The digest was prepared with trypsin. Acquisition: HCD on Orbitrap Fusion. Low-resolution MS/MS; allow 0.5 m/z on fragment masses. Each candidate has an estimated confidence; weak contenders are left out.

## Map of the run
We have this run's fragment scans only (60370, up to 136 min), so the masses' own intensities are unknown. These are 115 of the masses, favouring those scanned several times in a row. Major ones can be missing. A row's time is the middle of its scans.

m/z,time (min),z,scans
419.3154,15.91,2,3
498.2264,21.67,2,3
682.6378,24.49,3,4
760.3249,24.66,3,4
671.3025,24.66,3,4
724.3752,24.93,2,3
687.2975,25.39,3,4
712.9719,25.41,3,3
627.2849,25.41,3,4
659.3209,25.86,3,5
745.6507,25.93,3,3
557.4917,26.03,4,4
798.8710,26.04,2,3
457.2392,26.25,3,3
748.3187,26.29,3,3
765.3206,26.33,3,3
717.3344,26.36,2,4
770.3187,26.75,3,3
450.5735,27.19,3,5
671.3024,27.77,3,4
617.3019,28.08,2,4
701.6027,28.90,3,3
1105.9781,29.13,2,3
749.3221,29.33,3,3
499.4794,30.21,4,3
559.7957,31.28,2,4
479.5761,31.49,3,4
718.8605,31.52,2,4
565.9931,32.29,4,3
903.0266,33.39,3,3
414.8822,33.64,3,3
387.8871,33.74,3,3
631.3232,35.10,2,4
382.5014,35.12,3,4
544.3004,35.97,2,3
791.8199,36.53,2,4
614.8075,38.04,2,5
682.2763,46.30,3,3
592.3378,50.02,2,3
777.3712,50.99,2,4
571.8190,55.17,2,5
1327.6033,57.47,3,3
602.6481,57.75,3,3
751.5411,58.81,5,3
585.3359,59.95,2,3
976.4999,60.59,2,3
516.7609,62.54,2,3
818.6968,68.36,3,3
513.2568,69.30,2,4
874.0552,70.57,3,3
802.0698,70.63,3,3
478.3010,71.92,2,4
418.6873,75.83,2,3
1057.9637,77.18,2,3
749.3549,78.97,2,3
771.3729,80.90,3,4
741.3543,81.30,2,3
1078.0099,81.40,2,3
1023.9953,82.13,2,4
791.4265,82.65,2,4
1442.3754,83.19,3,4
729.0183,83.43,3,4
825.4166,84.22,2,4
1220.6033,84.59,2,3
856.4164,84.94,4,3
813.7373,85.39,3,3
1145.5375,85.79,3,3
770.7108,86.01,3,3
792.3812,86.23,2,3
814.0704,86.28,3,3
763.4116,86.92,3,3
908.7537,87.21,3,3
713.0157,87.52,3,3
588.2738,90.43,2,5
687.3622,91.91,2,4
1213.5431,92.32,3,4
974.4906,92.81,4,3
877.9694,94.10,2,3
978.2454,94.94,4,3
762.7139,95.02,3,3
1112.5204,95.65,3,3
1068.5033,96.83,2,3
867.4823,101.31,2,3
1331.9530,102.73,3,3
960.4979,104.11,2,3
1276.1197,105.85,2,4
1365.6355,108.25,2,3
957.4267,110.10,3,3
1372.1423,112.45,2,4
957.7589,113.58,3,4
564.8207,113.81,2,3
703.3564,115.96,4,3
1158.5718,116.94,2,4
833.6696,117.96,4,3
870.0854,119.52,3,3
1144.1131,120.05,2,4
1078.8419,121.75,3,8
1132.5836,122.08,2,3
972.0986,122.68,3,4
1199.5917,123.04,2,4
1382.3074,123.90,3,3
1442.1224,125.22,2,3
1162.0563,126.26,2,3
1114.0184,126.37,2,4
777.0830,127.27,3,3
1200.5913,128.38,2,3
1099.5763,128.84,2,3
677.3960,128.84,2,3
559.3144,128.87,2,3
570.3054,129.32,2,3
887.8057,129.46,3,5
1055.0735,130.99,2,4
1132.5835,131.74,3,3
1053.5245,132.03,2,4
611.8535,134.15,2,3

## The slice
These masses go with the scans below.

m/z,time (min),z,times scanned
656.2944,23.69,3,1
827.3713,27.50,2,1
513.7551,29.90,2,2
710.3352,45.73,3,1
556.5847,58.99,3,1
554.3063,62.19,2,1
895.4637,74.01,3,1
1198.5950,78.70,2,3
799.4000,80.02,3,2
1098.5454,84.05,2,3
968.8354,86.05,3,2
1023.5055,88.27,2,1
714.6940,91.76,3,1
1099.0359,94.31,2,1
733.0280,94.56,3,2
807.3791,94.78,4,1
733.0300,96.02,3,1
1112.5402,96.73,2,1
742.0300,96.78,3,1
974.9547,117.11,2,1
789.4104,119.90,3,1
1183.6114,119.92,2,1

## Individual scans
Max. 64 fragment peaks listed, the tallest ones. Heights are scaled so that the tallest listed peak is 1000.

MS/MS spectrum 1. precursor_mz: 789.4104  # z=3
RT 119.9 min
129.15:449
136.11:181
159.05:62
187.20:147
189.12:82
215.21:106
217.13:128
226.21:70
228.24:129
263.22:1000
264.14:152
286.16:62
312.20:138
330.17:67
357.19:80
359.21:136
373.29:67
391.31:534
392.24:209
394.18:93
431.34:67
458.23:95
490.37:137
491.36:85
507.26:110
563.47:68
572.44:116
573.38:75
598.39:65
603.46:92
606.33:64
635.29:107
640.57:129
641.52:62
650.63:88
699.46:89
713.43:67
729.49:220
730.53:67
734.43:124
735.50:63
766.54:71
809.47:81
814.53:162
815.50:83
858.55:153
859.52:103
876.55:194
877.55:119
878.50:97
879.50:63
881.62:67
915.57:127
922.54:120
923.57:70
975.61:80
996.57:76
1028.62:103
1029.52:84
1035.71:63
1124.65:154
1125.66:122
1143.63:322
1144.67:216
Peptide: DTLTDKIAGLDVGADDYLVKPF (0.99)
Peaks accounted for: 136.11 -> immonium Y, 189.12 -> a2, 217.13 -> b2, 263.22 -> y2, 312.20 -> b3-H2O, 330.17 -> b3, 373.29 -> y3-H2O, 391.31 -> y3, 431.34 -> b4, 458.23 -> b9 2+, 490.37 -> y4, 572.44 -> b11 2+, 603.46 -> y5, 650.63 -> b13 2+, 734.43 -> b15-H2O 2+ or b21 3+, 766.54 -> y6, 858.55 -> b8, 859.52 -> b8 13C, 881.62 -> y7, 915.57 -> b9, 996.57 -> y8, 1028.62 -> b10, 1029.52 -> b10 13C, 1124.65 -> y10, 1143.63 -> b11, 1144.67 -> b11 13C

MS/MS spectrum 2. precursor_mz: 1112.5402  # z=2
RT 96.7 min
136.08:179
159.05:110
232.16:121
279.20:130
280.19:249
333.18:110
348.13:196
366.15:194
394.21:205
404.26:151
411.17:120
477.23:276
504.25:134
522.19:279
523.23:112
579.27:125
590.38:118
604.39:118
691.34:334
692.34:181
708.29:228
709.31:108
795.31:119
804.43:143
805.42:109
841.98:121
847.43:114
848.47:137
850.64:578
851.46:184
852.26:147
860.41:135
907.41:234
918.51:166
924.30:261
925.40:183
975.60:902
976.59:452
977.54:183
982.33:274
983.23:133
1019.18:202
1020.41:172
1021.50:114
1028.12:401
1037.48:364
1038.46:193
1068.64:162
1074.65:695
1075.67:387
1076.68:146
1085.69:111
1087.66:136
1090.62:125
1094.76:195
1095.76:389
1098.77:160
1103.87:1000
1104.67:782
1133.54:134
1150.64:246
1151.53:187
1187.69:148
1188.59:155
Peptide: (fo)-HNNQGESELIVGNLTLNMGR (0.80); something else (0.20)
Peaks accounted for: 232.16 -> y2, 280.19 -> b2, 366.15 -> a3, 394.21 -> b3, 477.23 -> y4, 504.25 -> b4-H2O, 522.19 -> b4, 523.23 -> b4 13C, 579.27 -> b5, 590.38 -> y5, 691.34 -> y6, 692.34 -> y6 13C, 708.29 -> b6, 709.31 -> b6 13C, 795.31 -> b7, 804.43 -> y7, 907.41 -> b8-NH3, 918.51 -> y8, 924.30 -> b8, 925.40 -> b8 13C, 975.60 -> y9, 976.59 -> y9 13C, 1037.48 -> b9, 1038.46 -> b9 13C, 1074.65 -> y10, 1075.67 -> y10 13C, 1103.87 -> prec-H2O 2+, 1133.54 -> b10-NH3, 1150.64 -> b10, 1151.53 -> b10 13C, 1187.69 -> y11

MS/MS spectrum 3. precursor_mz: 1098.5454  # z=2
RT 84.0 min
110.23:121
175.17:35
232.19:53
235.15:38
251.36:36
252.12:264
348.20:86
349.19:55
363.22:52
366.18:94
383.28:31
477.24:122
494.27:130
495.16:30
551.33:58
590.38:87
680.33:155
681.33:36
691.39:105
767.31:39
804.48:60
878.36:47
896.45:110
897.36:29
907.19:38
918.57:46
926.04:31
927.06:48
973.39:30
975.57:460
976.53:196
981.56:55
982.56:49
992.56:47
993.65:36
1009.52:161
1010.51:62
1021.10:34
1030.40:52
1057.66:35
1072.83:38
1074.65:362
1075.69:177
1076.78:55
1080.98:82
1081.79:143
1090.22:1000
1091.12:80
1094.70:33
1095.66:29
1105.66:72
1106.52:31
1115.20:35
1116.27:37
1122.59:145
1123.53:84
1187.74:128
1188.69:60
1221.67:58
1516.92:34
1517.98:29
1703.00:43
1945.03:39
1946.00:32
Peptide: HNNQGESELIVGNLTLNMGR (0.99)
Peaks accounted for: 175.17 -> y1, 232.19 -> y2, 235.15 -> b2-NH3, 252.12 -> b2, 348.20 -> b3-H2O, 363.22 -> y3, 366.18 -> b3, 477.24 -> y4 or b4-NH3, 494.27 -> b4, 495.16 -> b4 13C, 551.33 -> b5, 590.38 -> y5, 680.33 -> b6, 681.33 -> b6 13C, 691.39 -> y6, 767.31 -> b7, 804.48 -> y7, 878.36 -> b8-H2O, 896.45 -> b8, 897.36 -> b8 13C, 907.19 -> y17-H2O 2+, 918.57 -> y8, 975.57 -> y9, 976.53 -> y9 13C, 981.56 -> a9, 992.56 -> b9-NH3, 993.65 -> b9-NH3 13C, 1009.52 -> b9, 1010.51 -> b9 13C, 1021.10 -> y19-H2O 2+, 1057.66 -> y10-NH3, 1074.65 -> y10, 1075.69 -> y10 13C, 1105.66 -> b10-NH3, 1106.52 -> b10-NH3 13C, 1122.59 -> b10, 1123.53 -> b10 13C, 1187.74 -> y11, 1188.69 -> y11 13C, 1221.67 -> b11, 1516.92 -> y14, 1517.98 -> y14 13C, 1945.03 -> y18, 1946.00 -> y18 13C

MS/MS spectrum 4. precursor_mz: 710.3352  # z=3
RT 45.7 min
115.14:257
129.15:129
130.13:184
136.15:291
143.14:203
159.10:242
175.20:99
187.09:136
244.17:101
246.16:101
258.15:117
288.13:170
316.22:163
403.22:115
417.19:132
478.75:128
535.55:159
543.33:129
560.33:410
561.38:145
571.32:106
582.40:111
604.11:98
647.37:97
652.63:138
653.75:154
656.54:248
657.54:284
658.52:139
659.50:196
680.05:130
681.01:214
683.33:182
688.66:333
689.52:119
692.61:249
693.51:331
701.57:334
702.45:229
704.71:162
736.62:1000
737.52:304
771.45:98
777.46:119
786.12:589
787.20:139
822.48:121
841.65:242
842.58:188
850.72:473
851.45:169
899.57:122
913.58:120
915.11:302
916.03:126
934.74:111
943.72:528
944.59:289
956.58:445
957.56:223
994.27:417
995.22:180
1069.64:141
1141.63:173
Peptide: AATGEEVSAEDLGGADLHCRK (0.90)
Peaks accounted for: 115.14 -> a2, 129.15 -> y1-H2O, 130.13 -> y1-NH3, 143.14 -> b2, 244.17 -> b3, 535.55 -> y10 2+, 543.33 -> y4, 656.54 -> y5, 657.54 -> y12 2+, 680.05 -> b15 2+, 704.71 -> prec-H2O 3+, 736.62 -> y14 2+, 771.45 -> y6, 786.12 -> y15 2+, 850.72 -> y16 2+, 899.57 -> y8, 915.11 -> y17 2+, 943.72 -> y18 2+, 956.58 -> y9, 957.56 -> y9 13C, 994.27 -> y19 2+, 1069.64 -> y10

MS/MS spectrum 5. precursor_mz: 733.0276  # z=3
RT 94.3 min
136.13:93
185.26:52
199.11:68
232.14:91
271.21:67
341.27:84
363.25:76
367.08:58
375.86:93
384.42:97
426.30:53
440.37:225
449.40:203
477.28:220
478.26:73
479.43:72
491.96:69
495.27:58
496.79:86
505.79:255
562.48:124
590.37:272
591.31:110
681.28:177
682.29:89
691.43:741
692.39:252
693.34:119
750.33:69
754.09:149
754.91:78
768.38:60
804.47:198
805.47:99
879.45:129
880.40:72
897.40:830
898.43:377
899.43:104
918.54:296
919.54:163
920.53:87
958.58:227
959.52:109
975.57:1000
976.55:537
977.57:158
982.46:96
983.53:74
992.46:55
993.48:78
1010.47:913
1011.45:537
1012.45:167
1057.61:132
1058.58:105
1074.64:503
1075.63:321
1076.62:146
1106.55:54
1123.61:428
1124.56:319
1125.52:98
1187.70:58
Relative to scan 3, the neutral mass is about 0.98 Da heavier. The peaks in common include scan 3's y3, y5, y6, y7, y8, y9, y10 and y11.
Peptide: HN(deam)NQGESELIVGNLTLNMGR (0.65); HNN(deam)QGESELIVGNLTLNMGR (0.30)
The site of the modification is ambiguous.
Peaks accounted for, taking the likeliest candidate: 232.14 -> y2, 341.27 -> b6 2+, 363.25 -> y3, 367.08 -> b3, 449.40 -> b8 2+, 477.28 -> y4, 495.27 -> b4, 505.79 -> b9 2+, 562.48 -> b10 2+, 590.37 -> y5, 591.31 -> y5 13C, 681.28 -> b6, 682.29 -> b6 13C, 691.43 -> y6, 692.39 -> y6 13C, 750.33 -> b7-H2O, 754.09 -> b14 2+, 768.38 -> b7, 804.47 -> y7, 805.47 -> y7 13C, 879.45 -> b8-H2O, 897.40 -> b8, 898.43 -> b8 13C, 918.54 -> y8, 919.54 -> y8 13C, 958.58 -> y9-NH3, 959.52 -> y9-NH3 13C, 975.57 -> y9, 976.55 -> y9 13C, 982.46 -> a9, 992.46 -> b9-H2O, 993.48 -> b9-NH3, 1010.47 -> b9, 1011.45 -> b9 13C, 1057.61 -> y10-NH3, 1058.58 -> y10-NH3 13C, 1074.64 -> y10, 1075.63 -> y10 13C, 1106.55 -> b10-NH3, 1123.61 -> b10, 1124.56 -> b10 13C, 1187.70 -> y11

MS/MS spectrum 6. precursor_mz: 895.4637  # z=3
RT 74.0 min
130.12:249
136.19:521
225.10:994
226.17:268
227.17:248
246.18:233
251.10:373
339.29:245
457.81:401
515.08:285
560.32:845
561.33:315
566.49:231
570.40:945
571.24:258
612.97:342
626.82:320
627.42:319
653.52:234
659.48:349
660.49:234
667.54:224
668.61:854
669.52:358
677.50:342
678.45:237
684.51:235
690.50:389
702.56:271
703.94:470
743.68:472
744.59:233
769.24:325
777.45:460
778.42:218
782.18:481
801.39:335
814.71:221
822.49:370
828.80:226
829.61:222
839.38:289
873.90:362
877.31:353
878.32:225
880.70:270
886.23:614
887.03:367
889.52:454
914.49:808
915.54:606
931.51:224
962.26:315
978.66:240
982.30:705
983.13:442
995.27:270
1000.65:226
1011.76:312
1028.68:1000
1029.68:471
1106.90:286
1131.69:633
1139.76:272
Peptide: SHPVDHQLPAGITAECPTQTEIVLK (0.90)
Peaks accounted for: 130.12 -> y1-NH3, 225.10 -> b2, 457.81 -> b8 2+, 515.08 -> y9 2+, 566.49 -> y10 2+, 570.40 -> b11 2+, 626.82 -> b12 2+, 677.50 -> b13 2+, 684.51 -> y6-H2O, 702.56 -> y6, 777.45 -> b15 2+, 801.39 -> b7, 828.80 -> b16 2+ or y16-H2O 2+, 886.23 -> y17 2+, 889.52 -> prec-H2O 3+, 914.49 -> b8, 915.54 -> b8 13C, 931.51 -> y8, 1028.68 -> y9, 1029.68 -> y9 13C, 1106.90 -> b21 2+, 1131.69 -> y10, 1139.76 -> b11

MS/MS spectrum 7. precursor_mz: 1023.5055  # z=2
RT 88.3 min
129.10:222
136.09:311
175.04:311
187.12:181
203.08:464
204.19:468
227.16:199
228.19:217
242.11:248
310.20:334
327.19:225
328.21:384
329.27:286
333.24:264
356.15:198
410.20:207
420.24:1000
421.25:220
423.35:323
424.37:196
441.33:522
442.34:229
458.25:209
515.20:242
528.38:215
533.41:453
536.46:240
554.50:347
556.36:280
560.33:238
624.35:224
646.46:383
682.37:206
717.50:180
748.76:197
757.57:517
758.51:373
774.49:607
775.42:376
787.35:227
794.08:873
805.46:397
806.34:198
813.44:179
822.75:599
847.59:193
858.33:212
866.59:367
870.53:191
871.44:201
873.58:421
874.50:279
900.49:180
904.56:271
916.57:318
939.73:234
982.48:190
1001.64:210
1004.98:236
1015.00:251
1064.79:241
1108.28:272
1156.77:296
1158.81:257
Peptide: AMLSGPMGGDQQVGALISEGK (0.99)
Peaks accounted for: 129.10 -> y1-H2O, 175.04 -> a2, 187.12 -> y2-NH3, 203.08 -> b2, 204.19 -> y2, 333.24 -> y3, 420.24 -> y4, 421.25 -> y4 13C, 533.41 -> y5, 646.46 -> y6, 717.50 -> y7, 774.49 -> y8, 775.42 -> y8 13C, 794.08 -> y16 2+, 822.75 -> y17 2+, 873.58 -> y9, 874.50 -> y9 13C, 1001.64 -> y10

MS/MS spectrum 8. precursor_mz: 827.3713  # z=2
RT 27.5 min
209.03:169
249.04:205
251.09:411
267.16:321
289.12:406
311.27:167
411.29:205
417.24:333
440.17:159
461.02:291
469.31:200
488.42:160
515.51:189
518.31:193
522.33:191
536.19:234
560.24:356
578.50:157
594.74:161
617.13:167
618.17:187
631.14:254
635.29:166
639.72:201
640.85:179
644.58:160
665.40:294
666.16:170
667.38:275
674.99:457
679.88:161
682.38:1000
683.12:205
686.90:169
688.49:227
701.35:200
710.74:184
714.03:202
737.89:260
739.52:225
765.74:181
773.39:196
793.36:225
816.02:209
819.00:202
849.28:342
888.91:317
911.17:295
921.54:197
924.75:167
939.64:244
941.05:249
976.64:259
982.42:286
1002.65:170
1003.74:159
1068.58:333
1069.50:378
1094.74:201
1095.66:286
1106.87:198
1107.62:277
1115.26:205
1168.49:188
Peptide: ASEQAVEEQPQAHTE (0.40); something else (0.60)
Peaks accounted for: 249.04 -> y2, 469.31 -> b5-H2O, 665.40 -> y6-NH3, 682.38 -> y6, 939.64 -> y8, 1068.58 -> y9, 1069.50 -> b10

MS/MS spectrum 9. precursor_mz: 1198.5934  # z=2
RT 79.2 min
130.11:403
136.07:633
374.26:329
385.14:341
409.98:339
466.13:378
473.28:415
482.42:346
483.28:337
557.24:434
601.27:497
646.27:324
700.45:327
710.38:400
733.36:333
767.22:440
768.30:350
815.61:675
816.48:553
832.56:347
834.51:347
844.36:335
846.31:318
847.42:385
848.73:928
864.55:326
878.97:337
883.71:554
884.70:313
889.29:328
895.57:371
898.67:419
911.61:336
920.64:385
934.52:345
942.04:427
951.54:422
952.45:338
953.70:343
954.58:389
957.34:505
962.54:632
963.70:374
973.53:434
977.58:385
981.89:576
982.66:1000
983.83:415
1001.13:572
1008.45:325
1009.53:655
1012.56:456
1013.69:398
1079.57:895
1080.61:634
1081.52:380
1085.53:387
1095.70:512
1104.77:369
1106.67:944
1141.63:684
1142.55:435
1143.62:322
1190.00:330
Peptide: not identified

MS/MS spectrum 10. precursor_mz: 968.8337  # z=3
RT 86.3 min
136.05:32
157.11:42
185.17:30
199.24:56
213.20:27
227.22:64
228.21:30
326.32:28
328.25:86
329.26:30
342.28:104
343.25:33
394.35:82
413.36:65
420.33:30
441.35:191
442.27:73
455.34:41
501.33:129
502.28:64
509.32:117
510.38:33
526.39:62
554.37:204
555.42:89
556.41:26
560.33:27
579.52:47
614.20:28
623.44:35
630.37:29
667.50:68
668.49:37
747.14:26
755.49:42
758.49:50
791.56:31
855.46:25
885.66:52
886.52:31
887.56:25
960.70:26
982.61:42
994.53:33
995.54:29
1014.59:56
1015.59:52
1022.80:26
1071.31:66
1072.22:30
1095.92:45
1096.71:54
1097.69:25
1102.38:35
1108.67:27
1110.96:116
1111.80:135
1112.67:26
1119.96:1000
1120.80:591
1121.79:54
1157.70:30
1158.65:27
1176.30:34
Peptide: ILDVLIPPAKN(deam)NWGQTEQQQEPSAAR (0.50); ILDVLIPPAKNN(deam)WGQTEQQQEPSAAR (0.15); ILDVLIPPAKNNWGQTEQ(deam)QQEPSAAR (0.10); ILDVLIPPAKNNWGQTEQQ(deam)QEPSAAR (0.05); something else (0.20)
The site of the modification is ambiguous.
Peaks accounted for, taking the likeliest candidate: 199.24 -> a2, 227.22 -> b2, 342.28 -> b3, 413.36 -> a4, 441.35 -> b4, 442.27 -> b4 13C, 501.33 -> y5, 526.39 -> a5, 554.37 -> b5, 555.42 -> b5 13C, 630.37 -> y6, 667.50 -> b6, 668.49 -> b6 13C, 1014.59 -> y9, 1110.96 -> y20-H2O 2+ or y20-NH3 2+, 1119.96 -> y20 2+, 1157.70 -> b11-H2O, 1158.65 -> b11-H2O 13C, 1176.30 -> y21 2+

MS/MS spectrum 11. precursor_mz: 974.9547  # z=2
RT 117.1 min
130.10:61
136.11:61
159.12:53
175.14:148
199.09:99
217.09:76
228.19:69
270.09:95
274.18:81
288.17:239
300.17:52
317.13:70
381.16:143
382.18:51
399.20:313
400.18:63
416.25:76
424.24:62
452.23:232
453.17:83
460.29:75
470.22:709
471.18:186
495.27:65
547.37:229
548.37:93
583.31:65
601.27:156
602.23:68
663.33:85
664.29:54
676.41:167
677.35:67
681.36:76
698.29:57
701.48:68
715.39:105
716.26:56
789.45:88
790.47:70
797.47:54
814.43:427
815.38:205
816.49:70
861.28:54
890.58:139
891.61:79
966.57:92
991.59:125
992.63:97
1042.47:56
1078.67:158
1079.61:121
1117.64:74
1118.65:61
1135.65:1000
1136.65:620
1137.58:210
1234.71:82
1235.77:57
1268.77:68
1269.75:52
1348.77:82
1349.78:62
Peptide: (pyro)-QASEAMNVGSTTLESWVR (0.99)
Peaks accounted for: 159.12 -> immonium W, 175.14 -> y1, 270.09 -> b3, 274.18 -> y2, 381.16 -> b4-H2O, 399.20 -> b4, 400.18 -> b4 13C, 452.23 -> b5-H2O, 460.29 -> y3, 470.22 -> b5, 471.18 -> b5 13C, 547.37 -> y4, 548.37 -> y4 13C, 583.31 -> b6-H2O, 601.27 -> b6, 602.23 -> b6 13C, 676.41 -> y5, 677.35 -> y5 13C, 698.29 -> b7-NH3, 715.39 -> b7, 716.26 -> b7 13C, 789.45 -> y6, 797.47 -> b8-NH3, 814.43 -> b8, 815.38 -> b8 13C, 890.58 -> y7, 891.61 -> y7 13C, 991.59 -> y8, 992.63 -> y8 13C, 1042.47 -> b11-NH3, 1078.67 -> y9, 1079.61 -> y9 13C, 1117.64 -> y10-H2O, 1135.65 -> y10, 1136.65 -> y10 13C, 1234.71 -> y11, 1235.77 -> y11 13C, 1348.77 -> y12, 1349.78 -> y12 13C

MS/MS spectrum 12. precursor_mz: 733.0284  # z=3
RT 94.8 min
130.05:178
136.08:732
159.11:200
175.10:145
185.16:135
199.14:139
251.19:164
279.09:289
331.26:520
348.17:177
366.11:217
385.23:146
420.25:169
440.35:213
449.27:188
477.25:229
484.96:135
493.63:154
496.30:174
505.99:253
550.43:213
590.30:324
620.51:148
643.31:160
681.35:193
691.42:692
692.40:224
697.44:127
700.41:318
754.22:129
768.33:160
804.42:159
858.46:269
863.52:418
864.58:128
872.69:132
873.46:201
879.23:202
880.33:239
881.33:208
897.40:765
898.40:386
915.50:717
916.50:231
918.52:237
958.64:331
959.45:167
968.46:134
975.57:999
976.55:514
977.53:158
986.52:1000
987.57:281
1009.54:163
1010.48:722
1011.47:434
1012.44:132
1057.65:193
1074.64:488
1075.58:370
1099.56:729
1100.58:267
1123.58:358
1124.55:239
Peptide: HNNQ(deam)GESELIVGNLTLNMGR (0.40); HN(deam)NQGESELIVGNLTLNMGR (0.35); HNN(deam)QGESELIVGNLTLNMGR (0.15)
The site of the modification is ambiguous.
Peaks accounted for, taking the likeliest candidate: 175.10 -> y1, 348.17 -> b3-H2O, 366.11 -> b3, 449.27 -> b8 2+, 477.25 -> y4, 505.99 -> b9 2+, 590.30 -> y5, 681.35 -> b6, 691.42 -> y6, 692.40 -> y6 13C, 697.44 -> b13 2+, 754.22 -> b14 2+, 768.33 -> b7, 804.42 -> y7 or b15 2+, 880.33 -> b8-NH3, 897.40 -> b8, 898.40 -> b8 13C, 918.52 -> y8, 975.57 -> y9, 976.55 -> y9 13C, 1010.48 -> b9, 1011.47 -> b9 13C, 1074.64 -> y10, 1075.58 -> y10 13C, 1123.58 -> b10, 1124.55 -> b10 13C

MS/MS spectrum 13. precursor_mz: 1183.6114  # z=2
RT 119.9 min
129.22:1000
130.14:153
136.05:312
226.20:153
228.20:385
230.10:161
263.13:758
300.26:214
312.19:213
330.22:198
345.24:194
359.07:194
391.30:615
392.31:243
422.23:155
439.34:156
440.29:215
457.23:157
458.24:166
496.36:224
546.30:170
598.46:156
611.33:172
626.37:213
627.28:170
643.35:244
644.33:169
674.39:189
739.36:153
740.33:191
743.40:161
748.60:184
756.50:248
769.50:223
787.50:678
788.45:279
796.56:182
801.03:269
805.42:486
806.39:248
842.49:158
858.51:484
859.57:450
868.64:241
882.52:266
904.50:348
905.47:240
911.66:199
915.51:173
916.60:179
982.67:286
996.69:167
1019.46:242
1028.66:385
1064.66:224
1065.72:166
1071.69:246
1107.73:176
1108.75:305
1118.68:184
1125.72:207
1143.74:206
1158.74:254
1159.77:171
Same neutral mass as scan 1, at another charge and at about the same time. Shared peaks include that scan's b3, b8, b9, b10, b11, y2, y3 and y8.
Peptide: DTLTDKIAGLDVGADDYLVKPF (0.99)
Peaks accounted for: 136.05 -> immonium Y, 263.13 -> y2, 312.19 -> b3-H2O, 330.22 -> b3, 391.30 -> y3, 546.30 -> b5, 674.39 -> b6, 769.50 -> b7-H2O, 787.50 -> b7, 788.45 -> b7 13C, 858.51 -> b8, 915.51 -> b9, 996.69 -> y8, 1028.66 -> b10, 1125.72 -> b11-H2O, 1143.74 -> b11

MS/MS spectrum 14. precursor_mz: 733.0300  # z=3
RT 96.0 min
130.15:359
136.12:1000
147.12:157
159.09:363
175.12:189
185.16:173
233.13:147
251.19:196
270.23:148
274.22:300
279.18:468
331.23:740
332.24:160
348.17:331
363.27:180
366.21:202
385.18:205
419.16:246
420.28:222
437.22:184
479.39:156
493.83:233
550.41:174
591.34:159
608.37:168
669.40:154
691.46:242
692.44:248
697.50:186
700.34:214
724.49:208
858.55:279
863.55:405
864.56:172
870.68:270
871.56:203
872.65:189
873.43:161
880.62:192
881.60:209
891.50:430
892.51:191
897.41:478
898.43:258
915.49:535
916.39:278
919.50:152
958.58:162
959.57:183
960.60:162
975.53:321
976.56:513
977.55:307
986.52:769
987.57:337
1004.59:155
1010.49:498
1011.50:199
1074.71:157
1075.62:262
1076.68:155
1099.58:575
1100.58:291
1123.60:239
Peptide: HNNQ(deam)GESELIVGNLTLNMGR (0.10); HNNQGESELIVGNLTLN(deam)MGR (0.10); HN(deam)NQGESELIVGNLTLNMGR (0.10); HNN(deam)QGESELIVGNLTLNMGR (0.05); something else (0.65)
The site of the modification is ambiguous.
Peaks accounted for, taking the likeliest candidate: 175.12 -> y1, 348.17 -> b3-H2O, 363.27 -> y3, 366.21 -> b3, 691.46 -> y6, 697.50 -> b13 2+, 897.41 -> b8, 898.43 -> b8 13C, 958.58 -> y9-NH3, 975.53 -> y9, 1010.49 -> b9, 1011.50 -> b9 13C, 1074.71 -> y10, 1123.60 -> b10

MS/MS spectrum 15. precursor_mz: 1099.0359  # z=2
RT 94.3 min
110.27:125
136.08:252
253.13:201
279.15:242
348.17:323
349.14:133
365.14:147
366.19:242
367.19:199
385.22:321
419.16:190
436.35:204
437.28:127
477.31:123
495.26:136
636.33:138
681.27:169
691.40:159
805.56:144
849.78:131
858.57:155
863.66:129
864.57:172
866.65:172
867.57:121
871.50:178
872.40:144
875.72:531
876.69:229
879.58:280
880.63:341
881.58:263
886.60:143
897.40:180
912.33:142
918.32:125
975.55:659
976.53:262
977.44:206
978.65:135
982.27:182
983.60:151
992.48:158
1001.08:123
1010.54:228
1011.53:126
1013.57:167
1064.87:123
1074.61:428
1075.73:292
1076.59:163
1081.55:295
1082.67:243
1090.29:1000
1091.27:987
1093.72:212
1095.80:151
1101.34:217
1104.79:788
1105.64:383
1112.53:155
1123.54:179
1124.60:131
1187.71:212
Against scan 3, the neutral mass is about 0.98 Da heavier. Shared peaks include scan 3's y6, y9, y10 and y11.
Peptide: HN(deam)NQGESELIVGNLTLNMGR (0.90)
Peaks accounted for: 253.13 -> b2, 477.31 -> y4, 495.26 -> b4, 681.27 -> b6, 691.40 -> y6, 897.40 -> b8, 918.32 -> y8 or b17 2+, 975.55 -> y9, 976.53 -> y9 13C, 992.48 -> b9-H2O, 1010.54 -> b9, 1011.53 -> b9 13C, 1074.61 -> y10, 1075.73 -> y10 13C, 1090.29 -> prec-H2O 2+, 1123.54 -> b10, 1124.60 -> b10 13C, 1187.71 -> y11

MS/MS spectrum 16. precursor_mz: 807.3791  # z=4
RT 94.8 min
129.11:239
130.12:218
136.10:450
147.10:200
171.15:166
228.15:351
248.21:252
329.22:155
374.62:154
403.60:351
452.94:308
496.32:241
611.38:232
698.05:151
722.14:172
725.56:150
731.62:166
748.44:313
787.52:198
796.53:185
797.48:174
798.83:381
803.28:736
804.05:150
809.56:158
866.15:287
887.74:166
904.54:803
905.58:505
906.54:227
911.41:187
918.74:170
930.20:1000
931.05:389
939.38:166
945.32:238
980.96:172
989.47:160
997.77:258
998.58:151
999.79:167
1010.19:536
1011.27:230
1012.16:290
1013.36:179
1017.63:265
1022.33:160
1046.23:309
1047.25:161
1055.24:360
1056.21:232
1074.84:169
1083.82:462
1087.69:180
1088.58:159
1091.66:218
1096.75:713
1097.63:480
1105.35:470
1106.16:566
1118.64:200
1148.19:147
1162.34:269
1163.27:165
Peptide: RAIVHCLCPCLKN[+0.9840]YDFGSSTETSDSHLTK (0.80); something else (0.20)
Peaks accounted for: 129.11 -> a1 or y1-H2O, 136.10 -> immonium Y, 147.10 -> y1, 171.15 -> b3 2+, 228.15 -> b2, 248.21 -> y2, 787.52 -> y7, 803.28 -> prec-H2O 4+, 866.15 -> b15 2+, 930.20 -> y25 3+, 939.38 -> b16 2+, 1017.63 -> y9, 1046.23 -> b19-H2O 2+, 1055.24 -> b19 2+, 1096.75 -> b10 or b20-H2O 2+, 1105.35 -> b20 2+, 1118.64 -> y10

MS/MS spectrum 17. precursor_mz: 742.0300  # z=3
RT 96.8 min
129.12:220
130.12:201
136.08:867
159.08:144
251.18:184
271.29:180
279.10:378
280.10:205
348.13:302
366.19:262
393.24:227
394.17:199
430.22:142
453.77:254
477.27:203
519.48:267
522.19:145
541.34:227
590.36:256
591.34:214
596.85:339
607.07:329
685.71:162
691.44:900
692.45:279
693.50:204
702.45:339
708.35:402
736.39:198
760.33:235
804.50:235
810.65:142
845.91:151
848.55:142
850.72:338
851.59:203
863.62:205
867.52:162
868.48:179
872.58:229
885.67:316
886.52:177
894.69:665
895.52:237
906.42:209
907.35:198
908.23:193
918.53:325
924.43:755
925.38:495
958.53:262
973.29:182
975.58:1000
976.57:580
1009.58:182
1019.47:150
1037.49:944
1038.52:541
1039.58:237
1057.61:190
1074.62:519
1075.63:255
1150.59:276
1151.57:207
Compared with scan 3, this peptide measures about 27.99 Da heavier. The peaks in common include scan 3's y5, y6, y7, y8, y9 and y10. Moved by the same mass: that scan's b4 to 522.19, b6 to 708.35, b8 to 924.43, b9 to 1037.49, b10 to 1150.59.
Peptide: (fo)-HNNQGESELIVGNLTLNMGR (0.75); something else (0.25)
Peaks accounted for: 366.19 -> a3, 477.27 -> y4, 519.48 -> b9 2+, 522.19 -> b4, 590.36 -> y5, 691.44 -> y6, 692.45 -> y6 13C, 708.35 -> b6, 736.39 -> prec-H2O 3+, 804.50 -> y7, 906.42 -> b8-H2O, 918.53 -> y8, 924.43 -> b8, 925.38 -> b8 13C, 958.53 -> y9-NH3, 973.29 -> y18 2+, 975.58 -> y9, 976.57 -> y9 13C, 1019.47 -> b9-H2O, 1037.49 -> b9, 1038.52 -> b9 13C, 1057.61 -> y10-NH3, 1074.62 -> y10, 1075.63 -> y10 13C, 1150.59 -> b10, 1151.57 -> b10 13C

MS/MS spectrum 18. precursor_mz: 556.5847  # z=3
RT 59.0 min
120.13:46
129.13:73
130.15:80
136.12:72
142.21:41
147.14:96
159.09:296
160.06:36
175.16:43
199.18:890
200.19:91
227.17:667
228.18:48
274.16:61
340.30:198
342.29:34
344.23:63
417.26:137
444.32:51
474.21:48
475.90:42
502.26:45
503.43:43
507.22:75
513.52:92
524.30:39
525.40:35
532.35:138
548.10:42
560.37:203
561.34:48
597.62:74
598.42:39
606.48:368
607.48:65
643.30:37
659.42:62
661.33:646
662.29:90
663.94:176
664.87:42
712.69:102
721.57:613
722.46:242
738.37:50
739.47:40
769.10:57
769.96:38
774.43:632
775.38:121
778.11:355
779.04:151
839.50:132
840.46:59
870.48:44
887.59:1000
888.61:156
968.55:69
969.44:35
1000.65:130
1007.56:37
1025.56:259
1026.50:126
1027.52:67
Peptide: ILDDWGETCKGCAEK (0.90)
Peaks accounted for: 129.13 -> y1-H2O, 130.15 -> y1-NH3, 147.14 -> y1, 159.09 -> immonium W, 199.18 -> a2, 227.17 -> b2, 342.29 -> b3, 507.22 -> y5, 513.52 -> y10 2+, 606.48 -> y11 2+, 643.30 -> b5, 661.33 -> b12 2+, 663.94 -> y12 2+, 712.69 -> y13-H2O 2+ or y13-NH3 2+, 721.57 -> y13 2+, 738.37 -> y7, 778.11 -> y14 2+, 839.50 -> y8, 840.46 -> y8 13C, 968.55 -> y9, 969.44 -> y9 13C, 1025.56 -> y10, 1026.50 -> y10 13C

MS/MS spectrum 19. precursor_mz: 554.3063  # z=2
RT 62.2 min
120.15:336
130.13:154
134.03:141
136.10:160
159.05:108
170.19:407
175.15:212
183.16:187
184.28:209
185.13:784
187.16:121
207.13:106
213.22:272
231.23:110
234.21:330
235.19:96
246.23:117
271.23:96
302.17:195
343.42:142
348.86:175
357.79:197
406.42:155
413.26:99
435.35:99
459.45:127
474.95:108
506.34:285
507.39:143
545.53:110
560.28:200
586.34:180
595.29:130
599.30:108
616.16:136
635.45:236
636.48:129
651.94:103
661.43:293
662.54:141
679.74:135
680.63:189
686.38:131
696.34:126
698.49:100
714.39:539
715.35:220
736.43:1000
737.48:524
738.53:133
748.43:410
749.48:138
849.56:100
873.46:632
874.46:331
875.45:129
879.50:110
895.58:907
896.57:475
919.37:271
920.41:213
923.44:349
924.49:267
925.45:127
Peptide: VLFTSLADNK (0.30); something else (0.70)
Peaks accounted for: 120.15 -> immonium F, 130.13 -> y1-NH3, 185.13 -> a2, 213.22 -> b2, 545.53 -> prec-H2O 2+, 560.28 -> y5, 661.43 -> b6, 662.54 -> b6 13C, 748.43 -> y7, 749.48 -> y7 13C, 895.58 -> y8, 896.57 -> y8 13C

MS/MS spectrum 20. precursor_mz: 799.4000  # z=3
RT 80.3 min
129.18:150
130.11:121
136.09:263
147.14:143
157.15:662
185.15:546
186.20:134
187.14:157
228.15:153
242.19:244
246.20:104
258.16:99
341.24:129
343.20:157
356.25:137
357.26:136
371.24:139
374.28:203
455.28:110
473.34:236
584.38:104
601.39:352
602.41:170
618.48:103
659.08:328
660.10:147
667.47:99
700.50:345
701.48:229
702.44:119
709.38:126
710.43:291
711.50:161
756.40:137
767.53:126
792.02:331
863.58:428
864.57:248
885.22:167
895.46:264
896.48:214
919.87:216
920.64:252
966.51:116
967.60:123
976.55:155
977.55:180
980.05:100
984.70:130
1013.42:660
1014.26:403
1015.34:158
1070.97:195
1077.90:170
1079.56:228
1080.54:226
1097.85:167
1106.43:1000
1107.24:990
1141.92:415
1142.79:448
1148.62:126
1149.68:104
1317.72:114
Peptide: LAGEGEAGEHGAPAGDLYVQ(deam)VQVK (0.50); LAGEGEAGEHGAPAGDLYVQVQVK as its M+1 isotope (0.15); something else (0.35)
Either deamidation, or the instrument picked a heavier isotope.
Peaks accounted for, taking the likeliest candidate: 129.18 -> y1-H2O, 136.09 -> immonium Y, 147.14 -> y1, 157.15 -> a2, 185.15 -> b2, 242.19 -> b3, 246.20 -> y2, 343.20 -> a4 or b8 2+, 356.25 -> y3-H2O, 371.24 -> b4, 374.28 -> y3, 473.34 -> y4, 584.38 -> y5-H2O, 602.41 -> y5, 659.08 -> y12 2+, 701.48 -> y6, 702.44 -> y6 13C, 710.43 -> b16 2+, 792.02 -> y15 2+, 864.57 -> y7, 885.22 -> y17 2+, 920.64 -> y18 2+, 977.55 -> y8, 1013.42 -> y20 2+, 1079.56 -> b12, 1106.43 -> y22 2+, 1141.92 -> y23 2+, 1149.68 -> y10, 1317.72 -> y12

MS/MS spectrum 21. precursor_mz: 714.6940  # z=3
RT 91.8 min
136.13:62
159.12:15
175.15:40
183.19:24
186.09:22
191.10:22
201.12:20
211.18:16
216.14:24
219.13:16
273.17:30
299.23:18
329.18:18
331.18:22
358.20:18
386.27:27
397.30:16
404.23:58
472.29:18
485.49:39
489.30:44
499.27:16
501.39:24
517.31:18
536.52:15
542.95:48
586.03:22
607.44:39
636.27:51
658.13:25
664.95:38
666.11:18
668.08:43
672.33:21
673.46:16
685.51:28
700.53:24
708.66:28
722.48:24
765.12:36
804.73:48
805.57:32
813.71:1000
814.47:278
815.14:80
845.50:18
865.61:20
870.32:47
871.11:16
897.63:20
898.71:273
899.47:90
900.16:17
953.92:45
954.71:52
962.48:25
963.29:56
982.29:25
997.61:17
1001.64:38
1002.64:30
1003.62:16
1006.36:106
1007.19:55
Peptide: MSQGIPLSDEDRLPWLER (0.99)
Peaks accounted for: 175.15 -> y1, 191.10 -> a2, 386.27 -> b4-H2O, 404.23 -> b4, 607.44 -> y9 2+, 664.95 -> y10 2+, 700.53 -> y5, 765.12 -> y12 2+, 813.71 -> y13 2+ or y6, 898.71 -> y15 2+, 962.48 -> y16 2+, 1006.36 -> y17 2+

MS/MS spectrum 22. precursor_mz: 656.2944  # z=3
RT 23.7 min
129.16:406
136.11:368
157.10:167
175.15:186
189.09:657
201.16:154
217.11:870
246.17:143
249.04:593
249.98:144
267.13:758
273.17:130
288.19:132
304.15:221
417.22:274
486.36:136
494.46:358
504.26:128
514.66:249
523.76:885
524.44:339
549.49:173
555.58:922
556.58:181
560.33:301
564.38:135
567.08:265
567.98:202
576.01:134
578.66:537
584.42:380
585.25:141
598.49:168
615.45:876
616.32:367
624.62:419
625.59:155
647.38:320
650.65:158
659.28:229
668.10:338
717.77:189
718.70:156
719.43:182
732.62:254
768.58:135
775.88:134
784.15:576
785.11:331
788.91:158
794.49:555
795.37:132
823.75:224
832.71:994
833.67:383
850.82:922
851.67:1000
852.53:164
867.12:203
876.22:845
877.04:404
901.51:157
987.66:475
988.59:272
Peptide: SESPCESPYPNEKDKEK (0.90)
Peaks accounted for: 129.16 -> y1-H2O, 136.11 -> immonium Y, 189.09 -> a2, 217.11 -> b2, 304.15 -> b3, 494.46 -> y8 2+, 504.26 -> b5, 555.58 -> y14 3+, 576.01 -> y9 2+, 584.42 -> y15 3+, 624.62 -> y10 2+, 647.38 -> y5, 650.65 -> prec-H2O 3+, 668.10 -> y11 2+, 732.62 -> y12 2+, 784.15 -> y13 2+, 832.71 -> y14 2+, 876.22 -> y15 2+, 987.66 -> y8, 988.59 -> y8 13C

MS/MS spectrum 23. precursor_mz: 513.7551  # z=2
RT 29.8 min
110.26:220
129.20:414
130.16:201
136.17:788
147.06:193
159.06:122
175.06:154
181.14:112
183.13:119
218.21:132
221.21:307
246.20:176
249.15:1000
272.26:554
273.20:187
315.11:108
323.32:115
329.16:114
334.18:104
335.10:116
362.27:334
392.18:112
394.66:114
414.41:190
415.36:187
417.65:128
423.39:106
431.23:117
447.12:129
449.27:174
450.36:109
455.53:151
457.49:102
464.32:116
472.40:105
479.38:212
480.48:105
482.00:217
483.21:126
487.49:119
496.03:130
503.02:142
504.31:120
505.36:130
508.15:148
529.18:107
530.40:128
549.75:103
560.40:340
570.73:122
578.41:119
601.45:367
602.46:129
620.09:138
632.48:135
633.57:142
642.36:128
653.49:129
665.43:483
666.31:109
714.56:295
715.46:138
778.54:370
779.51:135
Peptide: (pyro)-QHLSVM(ox)GQK (0.99)
Peaks accounted for: 110.26 -> immonium H, 129.20 -> y1-H2O, 147.06 -> y1, 221.21 -> a2, 249.15 -> b2, 334.18 -> a3, 362.27 -> b3, 449.27 -> b4, 479.38 -> y4, 530.40 -> b5-H2O, 578.41 -> y5, 665.43 -> y6, 666.31 -> y6 13C, 778.54 -> y7, 779.51 -> y7 13C

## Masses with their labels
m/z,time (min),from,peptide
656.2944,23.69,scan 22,SESPCESPYPNEKDKEK
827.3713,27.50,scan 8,ASEQAVEEQPQAHTE (only a guess)
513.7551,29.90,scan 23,(pyro)-QHLSVM(ox)GQK
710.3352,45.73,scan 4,AATGEEVSAEDLGGADLHCRK
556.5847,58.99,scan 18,ILDDWGETCKGCAEK
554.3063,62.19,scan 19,VLFTSLADNK (only a guess)
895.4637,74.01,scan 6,SHPVDHQLPAGITAECPTQTEIVLK
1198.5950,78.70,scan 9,unlabelled
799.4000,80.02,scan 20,LAGEGEAGEHGAPAGDLYVQ(deam)VQVK (only a guess)
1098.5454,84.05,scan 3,HNNQGESELIVGNLTLNMGR
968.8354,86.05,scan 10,ILDVLIPPAKN(deam)NWGQTEQQQEPSAAR (only a guess)
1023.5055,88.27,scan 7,AMLSGPMGGDQQVGALISEGK
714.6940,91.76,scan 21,MSQGIPLSDEDRLPWLER
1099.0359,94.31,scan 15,HN(deam)NQGESELIVGNLTLNMGR
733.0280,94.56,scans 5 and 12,HN(deam)NQGESELIVGNLTLNMGR (site uncertain)
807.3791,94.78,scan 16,RAIVHCLCPCLKN[+0.9840]YDFGSSTETSDSHLTK (uncertain)
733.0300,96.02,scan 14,HNNQ(deam)GESELIVGNLTLNMGR (only a guess)
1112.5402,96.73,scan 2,(fo)-HNNQGESELIVGNLTLNMGR (uncertain)
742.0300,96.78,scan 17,(fo)-HNNQGESELIVGNLTLNMGR (uncertain)
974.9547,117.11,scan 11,(pyro)-QASEAMNVGSTTLESWVR
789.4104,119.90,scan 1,DTLTDKIAGLDVGADDYLVKPF
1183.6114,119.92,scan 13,DTLTDKIAGLDVGADDYLVKPF